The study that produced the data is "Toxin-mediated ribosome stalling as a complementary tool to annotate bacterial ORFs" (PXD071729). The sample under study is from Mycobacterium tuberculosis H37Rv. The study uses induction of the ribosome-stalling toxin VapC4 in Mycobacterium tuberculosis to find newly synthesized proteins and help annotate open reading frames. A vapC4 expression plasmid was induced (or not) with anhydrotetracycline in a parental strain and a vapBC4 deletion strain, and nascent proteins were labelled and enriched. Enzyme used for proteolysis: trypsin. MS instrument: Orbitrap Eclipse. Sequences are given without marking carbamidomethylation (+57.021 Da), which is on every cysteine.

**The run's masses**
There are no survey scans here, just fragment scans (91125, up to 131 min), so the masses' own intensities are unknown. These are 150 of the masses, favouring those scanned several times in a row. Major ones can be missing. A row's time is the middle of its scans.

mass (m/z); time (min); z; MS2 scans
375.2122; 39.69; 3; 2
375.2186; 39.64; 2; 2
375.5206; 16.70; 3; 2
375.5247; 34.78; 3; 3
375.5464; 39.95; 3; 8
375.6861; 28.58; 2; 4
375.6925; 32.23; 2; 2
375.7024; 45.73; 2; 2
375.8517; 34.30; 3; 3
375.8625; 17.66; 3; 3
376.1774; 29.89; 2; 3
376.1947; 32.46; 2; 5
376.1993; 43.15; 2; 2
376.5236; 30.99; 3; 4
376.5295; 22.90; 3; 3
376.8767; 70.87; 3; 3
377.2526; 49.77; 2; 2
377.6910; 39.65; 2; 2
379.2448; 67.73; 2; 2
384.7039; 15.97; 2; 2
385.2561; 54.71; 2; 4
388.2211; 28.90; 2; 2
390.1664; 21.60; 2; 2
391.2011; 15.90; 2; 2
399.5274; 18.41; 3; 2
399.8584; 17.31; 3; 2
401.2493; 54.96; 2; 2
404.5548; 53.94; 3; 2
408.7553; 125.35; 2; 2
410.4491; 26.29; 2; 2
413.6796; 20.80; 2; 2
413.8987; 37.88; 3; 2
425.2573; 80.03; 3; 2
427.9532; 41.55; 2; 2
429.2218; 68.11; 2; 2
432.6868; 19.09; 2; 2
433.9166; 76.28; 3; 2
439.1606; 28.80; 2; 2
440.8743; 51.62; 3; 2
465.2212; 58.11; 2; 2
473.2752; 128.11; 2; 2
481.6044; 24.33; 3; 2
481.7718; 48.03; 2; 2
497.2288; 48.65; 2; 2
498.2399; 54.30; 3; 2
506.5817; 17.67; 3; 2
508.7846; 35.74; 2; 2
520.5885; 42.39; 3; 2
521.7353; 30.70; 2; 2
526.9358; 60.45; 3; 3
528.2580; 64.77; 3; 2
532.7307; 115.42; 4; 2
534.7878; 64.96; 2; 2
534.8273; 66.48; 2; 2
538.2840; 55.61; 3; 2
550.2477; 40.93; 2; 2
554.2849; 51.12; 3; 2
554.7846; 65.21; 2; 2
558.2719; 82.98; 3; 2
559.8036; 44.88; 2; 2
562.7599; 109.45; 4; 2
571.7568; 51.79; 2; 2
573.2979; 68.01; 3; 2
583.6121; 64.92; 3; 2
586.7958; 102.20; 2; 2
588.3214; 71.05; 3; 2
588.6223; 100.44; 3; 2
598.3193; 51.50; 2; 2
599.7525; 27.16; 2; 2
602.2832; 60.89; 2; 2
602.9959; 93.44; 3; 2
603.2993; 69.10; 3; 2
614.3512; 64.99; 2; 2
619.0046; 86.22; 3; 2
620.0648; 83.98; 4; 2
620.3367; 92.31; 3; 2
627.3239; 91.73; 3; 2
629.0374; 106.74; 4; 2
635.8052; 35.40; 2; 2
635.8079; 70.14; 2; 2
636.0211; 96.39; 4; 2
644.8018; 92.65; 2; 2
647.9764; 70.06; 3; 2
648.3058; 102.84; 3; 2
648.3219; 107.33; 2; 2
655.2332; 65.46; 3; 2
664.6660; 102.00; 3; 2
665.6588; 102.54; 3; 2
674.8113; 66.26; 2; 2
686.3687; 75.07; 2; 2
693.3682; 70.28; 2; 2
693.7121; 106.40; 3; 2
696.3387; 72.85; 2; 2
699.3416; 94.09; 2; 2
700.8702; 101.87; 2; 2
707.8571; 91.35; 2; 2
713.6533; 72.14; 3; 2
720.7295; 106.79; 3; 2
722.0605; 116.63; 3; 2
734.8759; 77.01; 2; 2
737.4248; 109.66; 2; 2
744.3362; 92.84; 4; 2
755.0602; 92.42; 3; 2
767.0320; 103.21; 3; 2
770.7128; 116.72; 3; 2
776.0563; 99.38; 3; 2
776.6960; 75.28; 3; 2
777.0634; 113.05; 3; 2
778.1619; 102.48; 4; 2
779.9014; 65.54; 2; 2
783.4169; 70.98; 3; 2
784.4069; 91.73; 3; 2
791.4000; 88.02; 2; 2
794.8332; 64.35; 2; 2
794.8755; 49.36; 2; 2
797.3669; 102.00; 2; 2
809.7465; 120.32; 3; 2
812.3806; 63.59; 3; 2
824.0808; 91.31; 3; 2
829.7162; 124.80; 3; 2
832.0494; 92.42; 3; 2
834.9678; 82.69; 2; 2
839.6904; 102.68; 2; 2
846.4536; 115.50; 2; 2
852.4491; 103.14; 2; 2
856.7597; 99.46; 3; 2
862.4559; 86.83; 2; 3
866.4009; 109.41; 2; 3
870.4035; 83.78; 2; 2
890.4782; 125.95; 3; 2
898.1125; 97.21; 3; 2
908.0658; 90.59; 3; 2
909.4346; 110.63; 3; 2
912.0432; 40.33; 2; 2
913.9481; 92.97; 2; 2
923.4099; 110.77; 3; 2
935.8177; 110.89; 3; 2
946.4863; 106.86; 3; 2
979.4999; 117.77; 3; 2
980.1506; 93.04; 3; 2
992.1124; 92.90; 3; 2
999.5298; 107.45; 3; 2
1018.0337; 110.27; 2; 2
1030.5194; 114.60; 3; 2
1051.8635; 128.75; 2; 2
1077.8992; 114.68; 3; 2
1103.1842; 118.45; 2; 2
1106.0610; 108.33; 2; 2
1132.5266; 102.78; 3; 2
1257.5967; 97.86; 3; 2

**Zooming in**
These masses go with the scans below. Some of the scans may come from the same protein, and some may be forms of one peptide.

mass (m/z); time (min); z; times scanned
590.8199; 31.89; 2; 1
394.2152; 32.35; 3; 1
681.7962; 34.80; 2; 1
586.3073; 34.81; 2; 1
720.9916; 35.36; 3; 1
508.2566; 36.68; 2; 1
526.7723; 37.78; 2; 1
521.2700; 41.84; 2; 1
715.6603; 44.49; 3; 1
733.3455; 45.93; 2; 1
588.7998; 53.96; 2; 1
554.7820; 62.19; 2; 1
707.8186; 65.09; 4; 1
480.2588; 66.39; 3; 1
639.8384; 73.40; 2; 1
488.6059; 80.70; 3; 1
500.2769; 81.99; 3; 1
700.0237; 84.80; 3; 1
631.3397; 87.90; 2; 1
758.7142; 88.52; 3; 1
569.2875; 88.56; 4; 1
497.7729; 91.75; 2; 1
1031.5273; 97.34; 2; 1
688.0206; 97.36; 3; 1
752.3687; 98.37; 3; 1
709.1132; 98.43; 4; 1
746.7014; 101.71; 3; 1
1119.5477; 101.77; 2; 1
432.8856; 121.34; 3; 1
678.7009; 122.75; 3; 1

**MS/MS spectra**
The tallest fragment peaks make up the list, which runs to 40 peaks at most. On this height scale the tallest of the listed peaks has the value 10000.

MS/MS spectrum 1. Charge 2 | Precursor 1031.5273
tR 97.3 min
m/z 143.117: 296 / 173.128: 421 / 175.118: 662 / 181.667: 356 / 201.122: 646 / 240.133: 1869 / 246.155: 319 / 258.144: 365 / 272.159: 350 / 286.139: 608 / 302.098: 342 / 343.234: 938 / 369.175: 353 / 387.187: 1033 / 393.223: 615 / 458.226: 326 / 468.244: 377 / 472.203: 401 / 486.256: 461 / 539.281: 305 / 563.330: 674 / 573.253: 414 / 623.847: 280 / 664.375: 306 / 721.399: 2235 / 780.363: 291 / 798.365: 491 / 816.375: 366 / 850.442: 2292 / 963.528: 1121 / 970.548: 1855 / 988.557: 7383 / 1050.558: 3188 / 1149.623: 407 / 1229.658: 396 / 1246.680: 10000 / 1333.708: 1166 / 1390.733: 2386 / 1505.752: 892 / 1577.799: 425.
Shortlist:
- VTGLDADGSPVSIEGTGLFAR	99%
Labelled peaks:
- 173.13: a2
- 175.12: y1
- 201.12: b2
- 240.13: b3-H2O
- 246.16: y2
- 258.14: b3
- 272.16: int. TGL
- 286.14: int. GLD
- 302.10: int. DAD
- 387.19: int. TGLD
- 393.22: y3
- 468.24: b5-H2O
- 486.26: b5
- 539.28: b6-H2O
- 563.33: y5
- 623.85: y12++
- 664.38: y6
- 721.40: y7
- 798.37: b9-H2O
- 816.38: b9
- 850.44: y8
- 963.53: y9
- 1050.56: y10
- 1149.62: y11
- 1229.66: y12-NH3
- 1246.68: y12
- 1333.71: y13
- 1390.73: y14
- 1505.75: y15

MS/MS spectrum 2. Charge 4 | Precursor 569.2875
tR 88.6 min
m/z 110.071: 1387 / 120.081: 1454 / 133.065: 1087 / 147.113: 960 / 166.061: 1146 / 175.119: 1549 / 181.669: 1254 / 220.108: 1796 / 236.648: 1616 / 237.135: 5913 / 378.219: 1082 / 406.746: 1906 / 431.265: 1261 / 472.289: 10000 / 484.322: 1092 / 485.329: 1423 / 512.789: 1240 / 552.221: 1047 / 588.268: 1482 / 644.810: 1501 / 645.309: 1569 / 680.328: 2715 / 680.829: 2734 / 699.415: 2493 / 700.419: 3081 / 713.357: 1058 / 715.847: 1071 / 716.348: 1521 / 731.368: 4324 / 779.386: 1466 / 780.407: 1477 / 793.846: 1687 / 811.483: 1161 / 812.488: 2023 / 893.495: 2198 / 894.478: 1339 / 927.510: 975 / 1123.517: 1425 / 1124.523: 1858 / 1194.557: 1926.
Shortlist:
- VHPEEPHWYLAAIGSDPTVR	90%
Labelled peaks:
- 110.07: immonium H
- 175.12: y1
- 236.65: y4++
- 237.14: b2
- 472.29: y4
- 588.27: b9++
- 644.81: b10++
- 645.31: b10++ 13C
- 680.33: b11++
- 680.83: b11++ 13C
- 713.36: y7-H2O
- 715.85: b12++
- 716.35: b12++ 13C
- 731.37: y7

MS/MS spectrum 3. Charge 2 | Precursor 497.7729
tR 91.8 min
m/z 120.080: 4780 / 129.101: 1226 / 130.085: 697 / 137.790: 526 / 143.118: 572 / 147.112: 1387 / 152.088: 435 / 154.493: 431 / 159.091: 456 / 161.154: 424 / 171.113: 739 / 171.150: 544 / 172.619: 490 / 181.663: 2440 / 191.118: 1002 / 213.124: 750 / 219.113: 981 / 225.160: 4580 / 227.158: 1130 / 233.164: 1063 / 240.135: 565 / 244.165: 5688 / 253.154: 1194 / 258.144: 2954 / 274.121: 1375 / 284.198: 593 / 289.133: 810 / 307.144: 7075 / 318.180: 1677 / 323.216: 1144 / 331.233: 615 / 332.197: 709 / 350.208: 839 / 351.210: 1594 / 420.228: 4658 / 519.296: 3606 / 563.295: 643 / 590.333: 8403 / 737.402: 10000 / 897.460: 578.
Shortlist:
- SGLFAVLCK	99%
Labelled peaks:
- 120.08: immonium F
- 129.10: y1-H2O
- 130.09: y1-NH3
- 143.12: int. GL-CO
- 147.11: y1
- 171.11: int. GL
- 191.12: int. FA-CO
- 219.11: int. FA
- 240.14: b3-H2O
- 258.14: b3
- 274.12: int. LC
- 284.20: int. AVL
- 289.13: y2-H2O
- 307.14: y2
- 318.18: int. GLF
- 332.20: int. LFA
- 420.23: y3
- 519.30: y4
- 590.33: y5
- 737.40: y6

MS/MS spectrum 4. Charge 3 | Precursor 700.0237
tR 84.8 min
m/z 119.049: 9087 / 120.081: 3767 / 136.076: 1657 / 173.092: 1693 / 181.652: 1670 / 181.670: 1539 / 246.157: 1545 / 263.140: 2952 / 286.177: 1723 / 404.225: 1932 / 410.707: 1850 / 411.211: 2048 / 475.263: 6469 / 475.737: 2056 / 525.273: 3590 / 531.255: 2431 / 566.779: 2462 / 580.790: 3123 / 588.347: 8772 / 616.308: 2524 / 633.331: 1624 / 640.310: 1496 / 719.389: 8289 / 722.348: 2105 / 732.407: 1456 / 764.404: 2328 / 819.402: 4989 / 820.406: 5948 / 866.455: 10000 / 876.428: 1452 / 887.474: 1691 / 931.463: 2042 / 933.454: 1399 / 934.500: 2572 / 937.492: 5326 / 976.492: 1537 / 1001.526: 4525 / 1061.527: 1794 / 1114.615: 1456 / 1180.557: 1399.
Shortlist:
- VPADHVLGGEGQAFMIAQTR picked at isotope +1	90%
Labelled peaks:
- 120.08: immonium F
- 404.23: y3
- 475.26: y4
- 580.79: b12++
- 588.35: y5
- 616.31: b13++
- 719.39: y6
- 732.41: b7
- 866.46: y7
- 937.49: y8

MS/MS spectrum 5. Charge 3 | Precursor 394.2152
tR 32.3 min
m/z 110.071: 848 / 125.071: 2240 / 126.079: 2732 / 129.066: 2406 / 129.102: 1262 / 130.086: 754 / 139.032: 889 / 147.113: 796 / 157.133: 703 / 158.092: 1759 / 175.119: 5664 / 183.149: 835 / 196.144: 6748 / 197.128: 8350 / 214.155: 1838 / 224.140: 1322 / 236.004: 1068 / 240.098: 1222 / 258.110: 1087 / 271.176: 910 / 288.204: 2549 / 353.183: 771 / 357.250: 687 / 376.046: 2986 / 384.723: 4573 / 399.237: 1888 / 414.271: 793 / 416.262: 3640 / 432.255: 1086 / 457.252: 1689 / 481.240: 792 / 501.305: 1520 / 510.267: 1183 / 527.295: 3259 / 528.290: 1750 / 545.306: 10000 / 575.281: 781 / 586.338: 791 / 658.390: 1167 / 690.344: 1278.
Shortlist:
- KHGDLESGPLK	90%
Labelled peaks:
- 110.07: immonium H
- 125.07: b2-NH3++
- 129.10: y1-H2O
- 130.09: y1-NH3
- 147.11: y1
- 357.25: y3
- 414.27: y4
- 501.31: y5

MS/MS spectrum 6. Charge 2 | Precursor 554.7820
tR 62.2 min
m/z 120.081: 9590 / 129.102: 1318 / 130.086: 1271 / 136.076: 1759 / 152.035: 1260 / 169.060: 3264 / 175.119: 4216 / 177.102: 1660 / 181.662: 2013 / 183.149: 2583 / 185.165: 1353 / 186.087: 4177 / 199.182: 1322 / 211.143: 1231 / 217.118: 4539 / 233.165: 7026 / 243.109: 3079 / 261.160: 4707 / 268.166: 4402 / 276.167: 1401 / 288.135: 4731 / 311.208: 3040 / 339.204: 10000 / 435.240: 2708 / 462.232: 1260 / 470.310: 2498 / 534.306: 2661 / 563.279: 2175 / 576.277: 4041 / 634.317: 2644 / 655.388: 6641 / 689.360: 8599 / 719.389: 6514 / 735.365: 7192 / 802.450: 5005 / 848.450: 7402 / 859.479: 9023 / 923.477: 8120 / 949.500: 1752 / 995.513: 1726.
Shortlist:
- GQGFGQVLM[+15.9949]R	99%
Labelled peaks:
- 120.08: immonium F
- 169.06: b2-NH3
- 175.12: y1
- 186.09: b2
- 243.11: b3
- 435.24: y3
- 470.31: y4-CH4SO
- 534.31: y4
- 655.39: y6-CH4SO
- 719.39: y6
- 859.48: y8-CH4SO
- 923.48: y8
Probably mixed in: IFLTASAETR [z=2] - b2 261.16, y2 276.17, y5 563.28, y6 634.32, y7 735.37, y8 848.45, y9 995.51

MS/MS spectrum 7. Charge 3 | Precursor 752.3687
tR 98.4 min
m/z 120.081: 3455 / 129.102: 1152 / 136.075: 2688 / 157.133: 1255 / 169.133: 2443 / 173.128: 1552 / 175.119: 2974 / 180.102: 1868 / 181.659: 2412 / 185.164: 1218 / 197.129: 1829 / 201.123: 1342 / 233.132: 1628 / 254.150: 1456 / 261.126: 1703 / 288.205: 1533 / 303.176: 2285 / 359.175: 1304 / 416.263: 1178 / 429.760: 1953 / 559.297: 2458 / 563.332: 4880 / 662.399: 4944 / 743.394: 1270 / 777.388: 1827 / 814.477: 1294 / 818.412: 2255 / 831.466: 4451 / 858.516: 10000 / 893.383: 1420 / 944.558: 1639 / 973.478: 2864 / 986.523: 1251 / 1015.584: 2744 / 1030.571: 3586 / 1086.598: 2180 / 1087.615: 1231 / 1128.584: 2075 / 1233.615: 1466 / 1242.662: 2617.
Shortlist:
- M[+15.9949]INLAYDDNGTGDPVVFIAGR picked at isotope +1	85%
Labelled peaks:
- 120.08: immonium F
- 136.08: immonium Y
- 175.12: y1
- 197.13: b2-CH4SO
- 233.13: a2
- 261.13: b2
- 303.18: y3
- 416.26: y4
- 429.76: y8++
- 559.30: b5
- 563.33: y5
- 662.40: y6
- 858.52: y8
- 1030.57: y10

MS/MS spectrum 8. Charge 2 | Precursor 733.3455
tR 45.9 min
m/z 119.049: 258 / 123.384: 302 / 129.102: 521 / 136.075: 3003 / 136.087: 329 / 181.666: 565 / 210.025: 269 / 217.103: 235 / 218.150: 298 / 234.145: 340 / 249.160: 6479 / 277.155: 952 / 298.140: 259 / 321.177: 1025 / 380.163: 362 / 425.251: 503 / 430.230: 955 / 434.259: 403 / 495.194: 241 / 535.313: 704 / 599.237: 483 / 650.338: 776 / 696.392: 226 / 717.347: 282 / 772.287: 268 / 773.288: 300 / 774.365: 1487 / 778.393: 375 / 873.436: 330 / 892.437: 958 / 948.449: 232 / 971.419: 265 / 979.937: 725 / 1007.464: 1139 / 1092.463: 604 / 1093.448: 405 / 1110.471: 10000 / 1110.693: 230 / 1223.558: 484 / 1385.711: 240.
Shortlist:
- [+42.0106]-M[+15.9949]AAGGELGAESSVTK	60%
Labelled peaks:
- 129.10: y1-H2O
- 434.26: y4
- 650.34: y6
- 778.39: y8

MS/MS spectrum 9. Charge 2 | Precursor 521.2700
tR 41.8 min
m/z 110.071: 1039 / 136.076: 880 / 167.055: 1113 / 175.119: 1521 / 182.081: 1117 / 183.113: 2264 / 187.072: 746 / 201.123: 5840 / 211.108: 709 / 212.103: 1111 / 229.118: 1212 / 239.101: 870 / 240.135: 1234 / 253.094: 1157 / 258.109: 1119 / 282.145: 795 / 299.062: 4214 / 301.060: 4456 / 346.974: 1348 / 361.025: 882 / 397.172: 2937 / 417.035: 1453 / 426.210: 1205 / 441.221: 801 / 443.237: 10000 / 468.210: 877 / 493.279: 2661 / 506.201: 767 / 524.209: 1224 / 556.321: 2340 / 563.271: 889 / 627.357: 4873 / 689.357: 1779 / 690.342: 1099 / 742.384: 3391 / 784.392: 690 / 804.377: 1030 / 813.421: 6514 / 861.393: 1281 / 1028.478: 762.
Shortlist:
- EVADALPNGR	99%
Labelled peaks:
- 175.12: y1
- 187.07: int. AD
- 201.12: a2
- 211.11: b2-H2O
- 212.10: int. PN
- 229.12: b2
- 258.11: int. ADA
- 282.15: b3-H2O
- 397.17: b4-H2O
- 426.21: y4-NH3
- 443.24: y4
- 468.21: b5-H2O
- 556.32: y5
- 627.36: y6
- 742.38: y7
- 813.42: y8

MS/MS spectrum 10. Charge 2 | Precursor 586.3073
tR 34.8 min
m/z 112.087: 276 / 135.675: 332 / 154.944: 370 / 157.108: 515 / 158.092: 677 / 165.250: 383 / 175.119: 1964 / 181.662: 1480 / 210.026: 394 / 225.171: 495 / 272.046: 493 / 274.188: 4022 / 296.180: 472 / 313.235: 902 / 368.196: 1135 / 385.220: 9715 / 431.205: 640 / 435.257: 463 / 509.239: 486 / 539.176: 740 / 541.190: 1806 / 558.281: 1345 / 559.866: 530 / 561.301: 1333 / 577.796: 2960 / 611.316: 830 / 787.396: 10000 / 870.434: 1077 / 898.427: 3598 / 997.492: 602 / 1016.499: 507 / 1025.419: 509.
Shortlist:
- RIDPETGEVR	90%
Labelled peaks:
- 112.09: immonium R-NH3
- 157.11: y1-H2O
- 158.09: y1-NH3
- 175.12: y1
- 274.19: y2
- 368.20: b3-NH3
- 385.22: b3
- 561.30: y5
- 577.80: precursor-NH3++
- 611.32: b5
- 787.40: y7
- 870.43: a8
- 898.43: b8
- 997.49: b9

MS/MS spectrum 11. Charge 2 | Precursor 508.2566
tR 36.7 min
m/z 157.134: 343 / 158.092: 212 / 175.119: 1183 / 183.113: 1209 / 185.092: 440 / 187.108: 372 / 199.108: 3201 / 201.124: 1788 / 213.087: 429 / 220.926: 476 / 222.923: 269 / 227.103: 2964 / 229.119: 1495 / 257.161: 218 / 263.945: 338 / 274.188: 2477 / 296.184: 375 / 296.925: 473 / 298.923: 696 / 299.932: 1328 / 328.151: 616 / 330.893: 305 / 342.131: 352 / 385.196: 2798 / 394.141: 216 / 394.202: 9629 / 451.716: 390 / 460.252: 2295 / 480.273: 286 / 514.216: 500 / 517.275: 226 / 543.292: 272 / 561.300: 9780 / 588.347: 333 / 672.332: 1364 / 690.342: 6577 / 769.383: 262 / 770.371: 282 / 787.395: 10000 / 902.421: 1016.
Compared with scan 10, the neutral mass is about 156.10 Da lighter. Shared peaks include scan 10's y1, y2, y5 and y7. Shifted by that mass: scan 10's b3 to 229.12 (b2 here).
Shortlist:
- IDPETGEVR	99%
Labelled peaks:
- 158.09: y1-NH3
- 175.12: y1
- 185.09: int. DP-CO
- 199.11: int. PE-CO
- 201.12: a2
- 213.09: int. DP
- 227.10: int. PE
- 229.12: b2
- 257.16: y2-NH3
- 274.19: y2
- 328.15: int. PET
- 342.13: int. DPE
- 385.20: y7-H2O++
- 394.20: y7++
- 451.72: y8++
- 460.25: y4
- 514.22: int. PETGE
- 543.29: y5-H2O
- 561.30: y5
- 672.33: y6-H2O
- 690.34: y6
- 769.38: y7-H2O
- 770.37: y7-NH3
- 787.40: y7
- 902.42: y8

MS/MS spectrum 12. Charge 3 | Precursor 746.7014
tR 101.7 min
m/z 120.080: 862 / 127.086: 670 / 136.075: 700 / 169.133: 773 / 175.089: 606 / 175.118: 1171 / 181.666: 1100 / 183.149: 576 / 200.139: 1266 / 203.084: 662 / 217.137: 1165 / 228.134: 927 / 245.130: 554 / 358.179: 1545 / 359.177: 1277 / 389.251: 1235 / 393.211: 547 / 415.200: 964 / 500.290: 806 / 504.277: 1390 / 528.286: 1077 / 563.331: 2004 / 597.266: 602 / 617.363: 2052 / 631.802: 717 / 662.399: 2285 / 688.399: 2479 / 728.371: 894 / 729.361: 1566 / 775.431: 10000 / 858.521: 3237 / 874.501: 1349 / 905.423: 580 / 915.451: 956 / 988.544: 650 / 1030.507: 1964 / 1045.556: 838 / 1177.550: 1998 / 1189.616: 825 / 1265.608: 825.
Shortlist:
- MINLAYDDNGTGDPVVFIAGR	90%
Labelled peaks:
- 120.08: immonium F
- 136.08: immonium Y
- 175.12: y1
- 217.14: a2
- 245.13: b2
- 359.18: b3
- 563.33: y5
- 662.40: y6
- 858.52: y8

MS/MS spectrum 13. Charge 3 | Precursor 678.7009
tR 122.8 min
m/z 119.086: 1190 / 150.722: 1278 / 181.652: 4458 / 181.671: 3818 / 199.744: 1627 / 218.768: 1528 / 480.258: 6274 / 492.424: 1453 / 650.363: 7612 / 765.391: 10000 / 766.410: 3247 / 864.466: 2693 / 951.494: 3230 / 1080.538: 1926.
Shortlist:
- LGLTGALGTVAESVDGIFTGR	90%
Labelled peaks:
- 480.26: y4
- 650.36: y6
- 765.39: y7
- 864.47: y8
- 951.49: y9
- 1080.54: y10

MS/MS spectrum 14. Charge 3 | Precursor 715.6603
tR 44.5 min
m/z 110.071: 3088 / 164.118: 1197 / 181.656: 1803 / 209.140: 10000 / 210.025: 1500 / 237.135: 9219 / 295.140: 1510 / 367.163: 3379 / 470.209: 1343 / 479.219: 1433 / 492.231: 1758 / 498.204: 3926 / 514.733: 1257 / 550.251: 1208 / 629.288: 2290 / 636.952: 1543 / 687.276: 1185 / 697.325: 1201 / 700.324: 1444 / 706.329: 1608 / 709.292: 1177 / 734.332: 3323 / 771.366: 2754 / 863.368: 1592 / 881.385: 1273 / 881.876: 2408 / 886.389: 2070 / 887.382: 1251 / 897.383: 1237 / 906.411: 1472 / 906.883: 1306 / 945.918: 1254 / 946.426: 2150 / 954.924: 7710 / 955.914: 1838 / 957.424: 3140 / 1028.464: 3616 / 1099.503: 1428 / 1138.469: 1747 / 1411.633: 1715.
Shortlist:
- HVPPGDMPGGTAAADAAHTEDK	99%
Labelled peaks:
- 110.07: immonium H
- 209.14: a2
- 237.14: b2
- 367.16: int. PPGD
- 470.21: y9-H2O++
- 479.22: y9++
- 492.23: y4
- 498.20: int. PPGDM
- 514.73: y10++
- 550.25: y11++
- 629.29: y5
- 636.95: y20+++
- 697.33: y15-H2O++
- 700.32: y6
- 706.33: y15++
- 734.33: b7
- 771.37: y7
- 886.39: y8
- 897.38: y19-H2O++
- 906.41: y19++
- 945.92: y20-H2O++
- 946.43: y20-H2O++ 13C
- 954.92: y20++
- 957.42: y9
- 1028.46: y10
- 1099.50: y11
- 1411.63: y15

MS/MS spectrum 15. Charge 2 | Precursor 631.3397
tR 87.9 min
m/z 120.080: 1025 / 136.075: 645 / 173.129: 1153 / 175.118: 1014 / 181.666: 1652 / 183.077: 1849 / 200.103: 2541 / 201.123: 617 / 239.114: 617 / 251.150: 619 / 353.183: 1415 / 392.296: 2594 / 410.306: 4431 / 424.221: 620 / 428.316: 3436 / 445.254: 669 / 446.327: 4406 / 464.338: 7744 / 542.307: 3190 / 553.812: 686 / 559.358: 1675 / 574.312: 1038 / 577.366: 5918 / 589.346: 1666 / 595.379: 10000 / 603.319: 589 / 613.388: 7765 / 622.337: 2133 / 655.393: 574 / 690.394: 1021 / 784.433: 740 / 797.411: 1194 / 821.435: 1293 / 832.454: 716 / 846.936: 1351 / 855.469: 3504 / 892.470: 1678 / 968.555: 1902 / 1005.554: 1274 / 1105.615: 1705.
Shortlist:
- QQLAMTPGFLR	99%
Labelled peaks:
- 120.08: immonium F
- 175.12: y1
- 239.11: b2-H2O
- 353.18: b3-NH3
- 424.22: b4-NH3
- 589.35: y5
- 622.34: precursor-H2O++
- 690.39: y6
- 821.44: y7
- 892.47: y8
- 1005.55: y9

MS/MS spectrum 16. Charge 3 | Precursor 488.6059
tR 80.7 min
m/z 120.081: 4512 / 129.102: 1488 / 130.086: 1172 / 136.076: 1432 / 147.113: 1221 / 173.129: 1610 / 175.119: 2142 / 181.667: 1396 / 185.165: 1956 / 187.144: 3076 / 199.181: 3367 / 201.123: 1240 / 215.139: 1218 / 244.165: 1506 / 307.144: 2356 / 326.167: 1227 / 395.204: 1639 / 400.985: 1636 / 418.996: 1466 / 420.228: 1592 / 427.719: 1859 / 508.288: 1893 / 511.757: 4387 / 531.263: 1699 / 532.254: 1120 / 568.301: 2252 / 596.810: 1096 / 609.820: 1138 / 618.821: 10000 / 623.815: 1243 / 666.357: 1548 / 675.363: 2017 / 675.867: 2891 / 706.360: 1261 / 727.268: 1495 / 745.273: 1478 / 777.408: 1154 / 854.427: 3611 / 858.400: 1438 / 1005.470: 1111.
Shortlist:
- LLTLFGTEEQRR picked at isotope +1	90%
Labelled peaks:
- 120.08: immonium F
- 175.12: y1
- 187.14: int. LT-CO
- 199.18: a2
- 215.14: int. LT
- 511.76: y8++
- 568.30: y9++
- 609.82: y10-H2O++
- 618.82: y10++
- 666.36: y11-H2O++
- 675.36: y11++
- 675.87: y11++ 13C
- 858.40: y7-NH3
- 1005.47: y8-NH3

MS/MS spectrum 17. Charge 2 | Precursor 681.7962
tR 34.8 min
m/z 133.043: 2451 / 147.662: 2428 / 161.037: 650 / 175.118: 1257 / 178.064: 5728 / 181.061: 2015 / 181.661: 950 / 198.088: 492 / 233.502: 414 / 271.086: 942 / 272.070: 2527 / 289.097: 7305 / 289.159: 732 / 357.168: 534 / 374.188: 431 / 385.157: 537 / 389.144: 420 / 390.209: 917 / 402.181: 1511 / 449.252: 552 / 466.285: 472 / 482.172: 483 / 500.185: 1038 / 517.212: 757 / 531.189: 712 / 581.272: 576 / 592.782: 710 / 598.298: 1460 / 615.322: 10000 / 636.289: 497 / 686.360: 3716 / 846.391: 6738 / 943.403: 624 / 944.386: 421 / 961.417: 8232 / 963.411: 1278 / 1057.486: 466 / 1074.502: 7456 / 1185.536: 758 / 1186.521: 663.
Shortlist:
- CQLDCAPQTNR	99%
Labelled peaks:
- 133.04: a1
- 175.12: y1
- 271.09: b2-H2O
- 272.07: b2-NH3
- 289.10: b2
- 289.16: y2
- 374.19: a3
- 385.16: b3-NH3
- 390.21: y3
- 402.18: b3
- 500.19: b4-NH3
- 517.21: b4
- 592.78: y10-H2O++
- 598.30: y5-NH3
- 615.32: y5
- 686.36: y6
- 846.39: y7
- 943.40: y8-H2O
- 944.39: y8-NH3
- 961.42: y8
- 1074.50: y9
- 1185.54: y10-NH3

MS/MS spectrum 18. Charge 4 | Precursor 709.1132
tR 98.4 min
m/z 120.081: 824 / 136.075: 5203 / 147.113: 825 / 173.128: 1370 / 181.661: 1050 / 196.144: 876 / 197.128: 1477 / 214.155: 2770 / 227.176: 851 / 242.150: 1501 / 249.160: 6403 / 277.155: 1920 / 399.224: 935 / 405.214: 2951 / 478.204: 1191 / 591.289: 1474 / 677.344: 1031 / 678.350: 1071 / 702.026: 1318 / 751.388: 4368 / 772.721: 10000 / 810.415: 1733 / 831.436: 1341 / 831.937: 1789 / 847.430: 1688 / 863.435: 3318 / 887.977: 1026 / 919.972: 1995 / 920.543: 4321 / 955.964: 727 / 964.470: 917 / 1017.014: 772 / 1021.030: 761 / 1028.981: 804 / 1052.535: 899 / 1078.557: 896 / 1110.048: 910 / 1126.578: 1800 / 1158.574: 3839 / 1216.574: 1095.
Shortlist:
- YLQIPDAGHLGFFERPEAVNTAM[+15.9949]LK	90%
Labelled peaks:
- 120.08: immonium F
- 136.08: immonium Y
- 147.11: y1
- 214.16: int. LQ-CO
- 242.15: int. LQ
- 249.16: a2
- 277.16: b2
- 405.21: b3
- 478.20: int. PDAGH
- 591.29: int. PDAGHL
- 678.35: y18+++
- 702.03: y19+++
- 772.72: y21+++
- 810.42: y22+++
- 831.44: y15-CH4SO++
- 831.94: y15-CH4SO++ 13C
- 863.44: y15++
- 887.98: y16-CH4SO++
- 919.97: y16++
- 1017.01: y18++
- 1052.54: y19++
- 1110.05: y20++
- 1126.58: y21-CH4SO++
- 1158.57: y21++

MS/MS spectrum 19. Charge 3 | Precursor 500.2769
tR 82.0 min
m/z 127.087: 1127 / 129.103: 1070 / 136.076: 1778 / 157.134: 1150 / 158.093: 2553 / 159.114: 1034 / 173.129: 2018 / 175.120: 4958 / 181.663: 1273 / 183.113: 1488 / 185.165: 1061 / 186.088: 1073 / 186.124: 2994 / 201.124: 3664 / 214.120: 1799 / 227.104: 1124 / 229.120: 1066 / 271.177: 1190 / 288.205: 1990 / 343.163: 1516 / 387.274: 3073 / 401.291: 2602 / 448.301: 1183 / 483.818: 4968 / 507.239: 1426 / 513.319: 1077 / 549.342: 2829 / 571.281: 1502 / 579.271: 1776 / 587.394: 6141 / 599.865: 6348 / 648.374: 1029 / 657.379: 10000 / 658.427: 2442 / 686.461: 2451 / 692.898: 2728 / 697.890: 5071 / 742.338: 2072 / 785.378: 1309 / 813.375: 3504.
Shortlist:
- NADTMAILRPLQR	99%
Labelled peaks:
- 158.09: a2
- 175.12: y1
- 186.09: b2
- 448.30: y7++
- 483.82: y8++
- 513.32: y4
- 549.34: y9++
- 599.87: y10++
- 648.37: y11-H2O++
- 657.38: y11++
- 692.90: y12++

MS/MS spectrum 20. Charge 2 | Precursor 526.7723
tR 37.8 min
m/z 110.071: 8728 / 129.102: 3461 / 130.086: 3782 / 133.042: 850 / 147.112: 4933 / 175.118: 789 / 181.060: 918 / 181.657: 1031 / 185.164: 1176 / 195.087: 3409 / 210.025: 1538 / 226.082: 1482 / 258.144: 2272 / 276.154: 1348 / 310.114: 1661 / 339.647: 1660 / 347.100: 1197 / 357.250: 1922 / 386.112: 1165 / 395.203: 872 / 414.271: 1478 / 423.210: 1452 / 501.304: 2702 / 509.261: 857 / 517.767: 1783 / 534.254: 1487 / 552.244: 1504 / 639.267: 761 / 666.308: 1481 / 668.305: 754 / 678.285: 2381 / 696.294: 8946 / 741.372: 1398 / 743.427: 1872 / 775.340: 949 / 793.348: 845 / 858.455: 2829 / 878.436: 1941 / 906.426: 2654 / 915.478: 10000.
Against scan 5, this peptide measures about 128.09 Da lighter. Recurring here: that scan's y1, y3, y4 and y5.
Shortlist:
- HGDLESGPLK	99%
Labelled peaks:
- 110.07: immonium H
- 129.10: y1-H2O
- 130.09: y1-NH3
- 147.11: y1
- 195.09: b2
- 310.11: b3
- 339.65: b7-H2O++
- 357.25: y3
- 414.27: y4
- 501.30: y5
- 517.77: precursor-H2O++
- 552.24: b5
- 639.27: b6
- 678.29: b7-H2O
- 696.29: b7
- 743.43: y7
- 775.34: b8-H2O
- 793.35: b8
- 858.46: y8
- 878.44: a9
- 906.43: b9
- 915.48: y9

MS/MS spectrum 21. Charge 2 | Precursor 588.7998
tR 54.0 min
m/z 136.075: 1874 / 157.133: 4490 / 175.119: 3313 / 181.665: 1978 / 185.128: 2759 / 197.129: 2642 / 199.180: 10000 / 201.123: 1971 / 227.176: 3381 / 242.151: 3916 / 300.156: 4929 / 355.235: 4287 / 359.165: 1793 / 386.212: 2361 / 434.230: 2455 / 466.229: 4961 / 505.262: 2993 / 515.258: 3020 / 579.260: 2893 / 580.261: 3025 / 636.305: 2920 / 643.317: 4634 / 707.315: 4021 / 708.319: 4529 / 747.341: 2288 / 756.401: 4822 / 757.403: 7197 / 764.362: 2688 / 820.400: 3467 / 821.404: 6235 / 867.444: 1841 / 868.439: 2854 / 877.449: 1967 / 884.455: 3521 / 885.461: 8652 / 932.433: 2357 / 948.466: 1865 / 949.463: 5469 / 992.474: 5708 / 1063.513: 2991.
Shortlist:
- LADLQMTQEK	99%
Labelled peaks:
- 157.13: a2
- 185.13: b2
- 300.16: b3
- 505.26: y4
- 636.31: y5
- 747.34: y6-NH3
- 764.36: y6
- 877.45: y7
- 992.47: y8
- 1063.51: y9

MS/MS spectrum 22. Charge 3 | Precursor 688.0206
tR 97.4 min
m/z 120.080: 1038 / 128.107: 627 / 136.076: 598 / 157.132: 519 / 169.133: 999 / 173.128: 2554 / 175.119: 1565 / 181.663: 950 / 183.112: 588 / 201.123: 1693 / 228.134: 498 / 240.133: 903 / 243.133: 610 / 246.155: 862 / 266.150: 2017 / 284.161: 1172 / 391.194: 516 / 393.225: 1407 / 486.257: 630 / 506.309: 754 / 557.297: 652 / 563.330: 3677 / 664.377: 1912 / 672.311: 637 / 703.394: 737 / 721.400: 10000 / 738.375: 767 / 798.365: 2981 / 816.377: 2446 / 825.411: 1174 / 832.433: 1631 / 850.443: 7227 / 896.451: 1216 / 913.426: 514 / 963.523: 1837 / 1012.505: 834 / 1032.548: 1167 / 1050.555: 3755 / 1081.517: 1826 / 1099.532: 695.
Same neutral mass as scan 1, at another charge and at about the same time. Recurring here: scan 1's y2, y3, y5, y6, y7, y8, y9 and y10.
Shortlist:
- VTGLDADGSPVSIEGTGLFAR	99%
Labelled peaks:
- 120.08: immonium F
- 173.13: a2
- 175.12: y1
- 183.11: b2-H2O
- 201.12: b2
- 240.13: b3-H2O
- 243.13: int. IE
- 246.16: y2
- 266.15: int. SPV-H2O
- 284.16: int. SPV
- 393.23: y3
- 486.26: b5
- 506.31: y4
- 557.30: b6
- 563.33: y5
- 664.38: y6
- 672.31: b7
- 703.39: y7-H2O
- 721.40: y7
- 798.37: b9-H2O
- 816.38: b9
- 832.43: y8-H2O
- 850.44: y8
- 913.43: b10
- 963.52: y9
- 1012.51: b11
- 1032.55: y10-H2O
- 1050.56: y10
- 1081.52: b12-H2O
- 1099.53: b12

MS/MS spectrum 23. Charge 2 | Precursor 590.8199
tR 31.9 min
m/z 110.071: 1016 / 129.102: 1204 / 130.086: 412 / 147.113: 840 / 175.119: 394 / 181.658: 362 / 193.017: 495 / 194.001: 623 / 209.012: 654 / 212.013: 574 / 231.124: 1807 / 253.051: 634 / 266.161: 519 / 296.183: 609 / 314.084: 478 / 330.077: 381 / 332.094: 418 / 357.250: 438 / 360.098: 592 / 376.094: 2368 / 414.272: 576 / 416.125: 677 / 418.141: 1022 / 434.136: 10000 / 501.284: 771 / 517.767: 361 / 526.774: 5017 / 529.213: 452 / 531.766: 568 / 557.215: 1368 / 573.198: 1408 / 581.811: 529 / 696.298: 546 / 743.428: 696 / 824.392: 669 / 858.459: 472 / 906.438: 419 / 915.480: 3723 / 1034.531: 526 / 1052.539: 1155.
Same neutral mass as scan 5, in a different charge state and at about the same time. Recurring here: scan 5's y1, y3 and y4.
Shortlist:
- KHGDLESGPLK	99%
Labelled peaks:
- 110.07: immonium H
- 129.10: y1-H2O
- 130.09: y1-NH3
- 147.11: y1
- 266.16: b2
- 357.25: y3
- 414.27: y4
- 517.77: b10++
- 526.77: y10++
- 581.81: precursor-H2O++
- 743.43: y7
- 824.39: b8
- 858.46: y8
- 915.48: y9
- 1034.53: b10
- 1052.54: y10

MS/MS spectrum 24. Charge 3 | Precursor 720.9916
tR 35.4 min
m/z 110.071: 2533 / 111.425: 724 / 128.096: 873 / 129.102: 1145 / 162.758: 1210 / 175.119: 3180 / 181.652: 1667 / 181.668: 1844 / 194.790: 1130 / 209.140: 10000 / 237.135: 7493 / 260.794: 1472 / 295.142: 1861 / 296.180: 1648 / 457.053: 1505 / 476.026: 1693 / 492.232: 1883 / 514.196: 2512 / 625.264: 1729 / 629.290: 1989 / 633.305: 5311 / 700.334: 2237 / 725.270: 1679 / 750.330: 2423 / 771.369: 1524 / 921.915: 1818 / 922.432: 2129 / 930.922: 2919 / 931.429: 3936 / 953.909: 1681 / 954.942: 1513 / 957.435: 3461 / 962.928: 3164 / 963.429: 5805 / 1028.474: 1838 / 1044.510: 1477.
Compared with scan 14, this peptide measures about 15.99 Da heavier. Shared peaks include that scan's b2, y4, y5, y6, y7, y9 and y10. Moved by the same mass, divided by the ion's charge: that scan's b7 to 750.33, y20++ to 962.93.
Shortlist:
- HVPPGDM[+15.9949]PGGTAAADAAHTEDK	90%
Labelled peaks:
- 110.07: immonium H
- 129.10: y1-H2O
- 209.14: a2
- 237.14: b2
- 492.23: y4
- 629.29: y5
- 700.33: y6
- 750.33: b7
- 771.37: y7
- 930.92: y20-CH4SO++
- 931.43: y20-CH4SO++ 13C
- 957.44: y9
- 962.93: y20++
- 963.43: y20++ 13C
- 1028.47: y10

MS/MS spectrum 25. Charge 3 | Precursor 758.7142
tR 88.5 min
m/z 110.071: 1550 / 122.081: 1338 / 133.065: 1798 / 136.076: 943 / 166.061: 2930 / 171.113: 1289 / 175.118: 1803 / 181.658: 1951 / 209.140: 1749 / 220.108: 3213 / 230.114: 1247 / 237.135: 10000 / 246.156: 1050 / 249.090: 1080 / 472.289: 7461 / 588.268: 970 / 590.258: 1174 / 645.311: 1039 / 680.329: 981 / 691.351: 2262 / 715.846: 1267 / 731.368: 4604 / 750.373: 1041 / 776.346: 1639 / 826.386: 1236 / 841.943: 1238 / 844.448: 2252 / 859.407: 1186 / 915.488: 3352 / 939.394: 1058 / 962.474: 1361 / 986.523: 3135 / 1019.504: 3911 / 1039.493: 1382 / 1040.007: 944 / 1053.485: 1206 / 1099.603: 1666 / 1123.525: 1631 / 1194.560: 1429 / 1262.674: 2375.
Same neutral mass as scan 2, in a different charge state and at about the same time. Recurring here: that scan's b2, b9++, b11++, b12++, y1, y4 and y7.
Shortlist:
- VHPEEPHWYLAAIGSDPTVR	99%
Labelled peaks:
- 110.07: immonium H
- 136.08: immonium Y
- 171.11: int. IG
- 175.12: y1
- 209.14: a2
- 237.14: b2
- 472.29: y4
- 588.27: b9++
- 590.26: int. PEEPH
- 680.33: b11++
- 715.85: b12++
- 731.37: y7
- 826.39: b7
- 841.94: y15++
- 844.45: y8
- 915.49: y9
- 962.47: y17-NH3++
- 986.52: y10
- 1019.50: y18++
- 1099.60: y11
- 1262.67: y12

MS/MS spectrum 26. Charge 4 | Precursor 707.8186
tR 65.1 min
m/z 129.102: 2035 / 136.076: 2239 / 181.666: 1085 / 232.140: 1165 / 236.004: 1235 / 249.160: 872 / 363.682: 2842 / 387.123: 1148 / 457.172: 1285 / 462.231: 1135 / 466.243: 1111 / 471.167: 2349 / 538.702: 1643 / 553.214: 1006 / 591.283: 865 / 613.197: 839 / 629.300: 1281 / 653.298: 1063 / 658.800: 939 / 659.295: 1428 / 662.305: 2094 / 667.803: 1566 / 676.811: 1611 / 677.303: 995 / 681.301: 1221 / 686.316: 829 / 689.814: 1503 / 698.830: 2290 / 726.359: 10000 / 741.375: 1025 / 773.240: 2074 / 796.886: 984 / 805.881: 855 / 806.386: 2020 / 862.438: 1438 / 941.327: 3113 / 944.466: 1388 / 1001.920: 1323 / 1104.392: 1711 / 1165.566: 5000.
Shortlist:
- CDAEHCPAYLESTKPENVPYYQR picked at isotope +1	99%
Labelled peaks:
- 136.08: immonium Y
- 363.68: y5++
- 387.12: b6++
- 466.24: y3
- 471.17: b8++
- 629.30: y4
- 726.36: y5
- 741.38: y12++
- 773.24: b6
- 796.89: y13-H2O++
- 862.44: y14++
- 941.33: b8
- 1001.92: b17++
- 1104.39: b9
- 1165.57: y9

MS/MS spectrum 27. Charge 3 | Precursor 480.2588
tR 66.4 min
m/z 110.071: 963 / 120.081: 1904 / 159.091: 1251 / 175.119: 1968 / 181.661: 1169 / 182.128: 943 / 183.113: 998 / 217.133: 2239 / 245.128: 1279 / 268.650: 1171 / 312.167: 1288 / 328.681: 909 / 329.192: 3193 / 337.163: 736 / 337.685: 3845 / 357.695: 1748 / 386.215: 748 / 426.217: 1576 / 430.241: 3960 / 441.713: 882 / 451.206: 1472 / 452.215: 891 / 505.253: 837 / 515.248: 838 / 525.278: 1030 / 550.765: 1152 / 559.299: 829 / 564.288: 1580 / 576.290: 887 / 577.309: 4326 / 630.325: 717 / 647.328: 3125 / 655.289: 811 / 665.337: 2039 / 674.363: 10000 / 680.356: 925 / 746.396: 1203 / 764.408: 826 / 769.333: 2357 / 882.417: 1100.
Shortlist:
- AAGHNITVPFTPGR picked at isotope +1	90%
Labelled peaks:
- 110.07: immonium H
- 120.08: immonium F
- 175.12: y1
- 217.13: int. PF-CO
- 245.13: int. PF
- 312.17: y3-NH3
- 328.68: y6-H2O++
- 329.19: y3
- 337.16: b4
- 337.69: y6++
- 430.24: y4
- 451.21: b5
- 559.30: y5-H2O
- 564.29: b6
- 577.31: y5
- 647.33: b7-H2O
- 665.34: b7
- 674.36: y6
- 746.40: b8-H2O
- 764.41: b8

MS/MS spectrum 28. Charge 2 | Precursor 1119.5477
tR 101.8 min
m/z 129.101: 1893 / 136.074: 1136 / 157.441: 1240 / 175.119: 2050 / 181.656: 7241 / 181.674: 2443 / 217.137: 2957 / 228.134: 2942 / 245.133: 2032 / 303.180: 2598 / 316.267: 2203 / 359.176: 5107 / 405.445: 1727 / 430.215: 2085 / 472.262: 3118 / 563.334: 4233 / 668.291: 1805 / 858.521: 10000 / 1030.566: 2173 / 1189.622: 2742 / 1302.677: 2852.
Same neutral mass as scan 12, in a different charge state and at about the same time. Shared peaks include scan 12's b2, b3, y1, y5 and y8.
Shortlist:
- MINLAYDDNGTGDPVVFIAGR	90%
Labelled peaks:
- 136.07: immonium Y
- 175.12: y1
- 217.14: a2
- 228.13: int. IN
- 245.13: b2
- 303.18: y3
- 359.18: b3
- 472.26: b4
- 563.33: y5
- 858.52: y8
- 1030.57: y10
- 1302.68: y13

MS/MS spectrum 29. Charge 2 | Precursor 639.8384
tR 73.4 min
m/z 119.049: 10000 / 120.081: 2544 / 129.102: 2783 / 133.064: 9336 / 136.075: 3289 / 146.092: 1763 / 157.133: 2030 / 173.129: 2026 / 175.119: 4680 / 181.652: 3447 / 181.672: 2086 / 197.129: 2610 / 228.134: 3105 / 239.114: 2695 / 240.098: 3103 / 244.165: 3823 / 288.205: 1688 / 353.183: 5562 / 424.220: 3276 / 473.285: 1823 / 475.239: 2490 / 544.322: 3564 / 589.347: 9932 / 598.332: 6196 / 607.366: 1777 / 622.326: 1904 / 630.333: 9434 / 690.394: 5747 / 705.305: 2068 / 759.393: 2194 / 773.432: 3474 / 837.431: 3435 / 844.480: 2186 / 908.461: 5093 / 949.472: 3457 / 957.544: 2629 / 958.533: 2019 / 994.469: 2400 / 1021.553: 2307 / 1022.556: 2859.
Shortlist:
- QQLAM[+15.9949]TPGFLR picked at isotope +1	99%
Labelled peaks:
- 120.08: immonium F
- 175.12: y1
- 239.11: b2-H2O
- 240.10: b2-NH3
- 288.21: y2
- 353.18: b3-NH3
- 424.22: b4-NH3
- 589.35: y5
- 630.33: precursor-H2O++
- 690.39: y6
- 773.43: y7-CH4SO
- 837.43: y7
- 908.46: y8
- 1021.55: y9
- 1022.56: y9 13C

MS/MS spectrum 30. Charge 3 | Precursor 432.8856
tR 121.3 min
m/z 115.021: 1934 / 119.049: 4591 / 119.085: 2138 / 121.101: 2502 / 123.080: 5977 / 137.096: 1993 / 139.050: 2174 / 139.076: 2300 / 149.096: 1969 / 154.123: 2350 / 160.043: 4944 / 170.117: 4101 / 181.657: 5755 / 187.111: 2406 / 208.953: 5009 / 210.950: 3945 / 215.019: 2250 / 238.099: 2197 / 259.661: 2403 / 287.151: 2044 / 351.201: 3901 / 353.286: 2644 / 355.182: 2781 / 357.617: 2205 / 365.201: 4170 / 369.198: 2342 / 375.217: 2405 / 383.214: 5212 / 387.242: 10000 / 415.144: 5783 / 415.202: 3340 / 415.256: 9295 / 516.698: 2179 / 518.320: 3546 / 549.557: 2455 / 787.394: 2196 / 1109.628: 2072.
Shortlist: no confident match

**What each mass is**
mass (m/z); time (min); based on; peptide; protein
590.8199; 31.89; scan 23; KHGDLESGPLK; grpE
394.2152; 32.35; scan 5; KHGDLESGPLK; grpE
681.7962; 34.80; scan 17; CQLDCAPQTNR; bpoC
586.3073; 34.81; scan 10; RIDPETGEVR; grpE
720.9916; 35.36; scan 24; HVPPGDM[+15.9949]PGGTAAADAAHTEDK; grpE
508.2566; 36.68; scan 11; IDPETGEVR; grpE
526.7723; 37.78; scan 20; HGDLESGPLK; grpE
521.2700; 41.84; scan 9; EVADALPNGR; bpoC
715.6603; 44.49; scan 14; HVPPGDMPGGTAAADAAHTEDK; grpE
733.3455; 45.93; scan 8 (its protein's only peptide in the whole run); [+42.0106]-M[+15.9949]AAGGELGAESSVTK (uncertain); fadE31, if the peptide is right (rests on one peptide)
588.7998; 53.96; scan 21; LADLQMTQEK; fadE1
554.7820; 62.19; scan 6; GQGFGQVLM[+15.9949]R; GCN5-related N-acetyltransferase (P96810)
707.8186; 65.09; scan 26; CDAEHCPAYLESTKPENVPYYQR picked at isotope +1; GCN5-related N-acetyltransferase (P96810)
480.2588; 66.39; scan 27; AAGHNITVPFTPGR picked at isotope +1; katG
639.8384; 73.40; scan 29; QQLAM[+15.9949]TPGFLR picked at isotope +1; GCN5-related N-acetyltransferase (P96810)
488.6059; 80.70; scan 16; LLTLFGTEEQRR picked at isotope +1; fadE3
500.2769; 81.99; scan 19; NADTMAILRPLQR; fadE1
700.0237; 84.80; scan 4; VPADHVLGGEGQAFMIAQTR picked at isotope +1; fadE1
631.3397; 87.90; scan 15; QQLAMTPGFLR; GCN5-related N-acetyltransferase (P96810)
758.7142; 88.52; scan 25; VHPEEPHWYLAAIGSDPTVR; GCN5-related N-acetyltransferase (P96810)
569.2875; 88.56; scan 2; VHPEEPHWYLAAIGSDPTVR; GCN5-related N-acetyltransferase (P96810)
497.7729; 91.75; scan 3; SGLFAVLCK; fadE3
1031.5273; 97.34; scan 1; VTGLDADGSPVSIEGTGLFAR; def
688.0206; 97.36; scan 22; VTGLDADGSPVSIEGTGLFAR; def
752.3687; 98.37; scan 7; M[+15.9949]INLAYDDNGTGDPVVFIAGR picked at isotope +1; bpoC
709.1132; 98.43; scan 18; YLQIPDAGHLGFFERPEAVNTAM[+15.9949]LK; bpoC
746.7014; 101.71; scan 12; MINLAYDDNGTGDPVVFIAGR; bpoC
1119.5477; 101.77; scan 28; MINLAYDDNGTGDPVVFIAGR; bpoC
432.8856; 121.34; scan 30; unassigned; -
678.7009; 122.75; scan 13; LGLTGALGTVAESVDGIFTGR; serB1

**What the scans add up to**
- Scans 2, 6, 15, 25, 26 and 29: 4 peptides of GCN5-related N-acetyltransferase (Rv0133, P96810). These scans cover residues 89-99, 118-147 and 153-175 of its 201 residues.
- Scans 3 and 16: 2 peptides of Probable acyl-CoA dehydrogenase FadE3 (fadE3, P96397). These scans cover residues 96-107 and 166-174 of its 357 residues.
- Scans 4, 19 and 21: 3 peptides of Probable acyl-CoA dehydrogenase FadE1 (fadE1, P96808). These scans cover residues 53-65, 248-267 and 304-313 of its 447 residues.
- Scans 5, 10, 11, 14, 20, 23 and 24: 5 peptides of Protein GrpE (grpE, P9WMT5). These scans cover residues 23-54 and 107-117 of its 235 residues.
- Scans 7, 9, 12, 17, 18 and 28: 4 peptides of Putative non-heme bromoperoxidase BpoC (bpoC, P9WNH1). These scans cover residues 1-21, 182-192 and 221-255 of its 262 residues.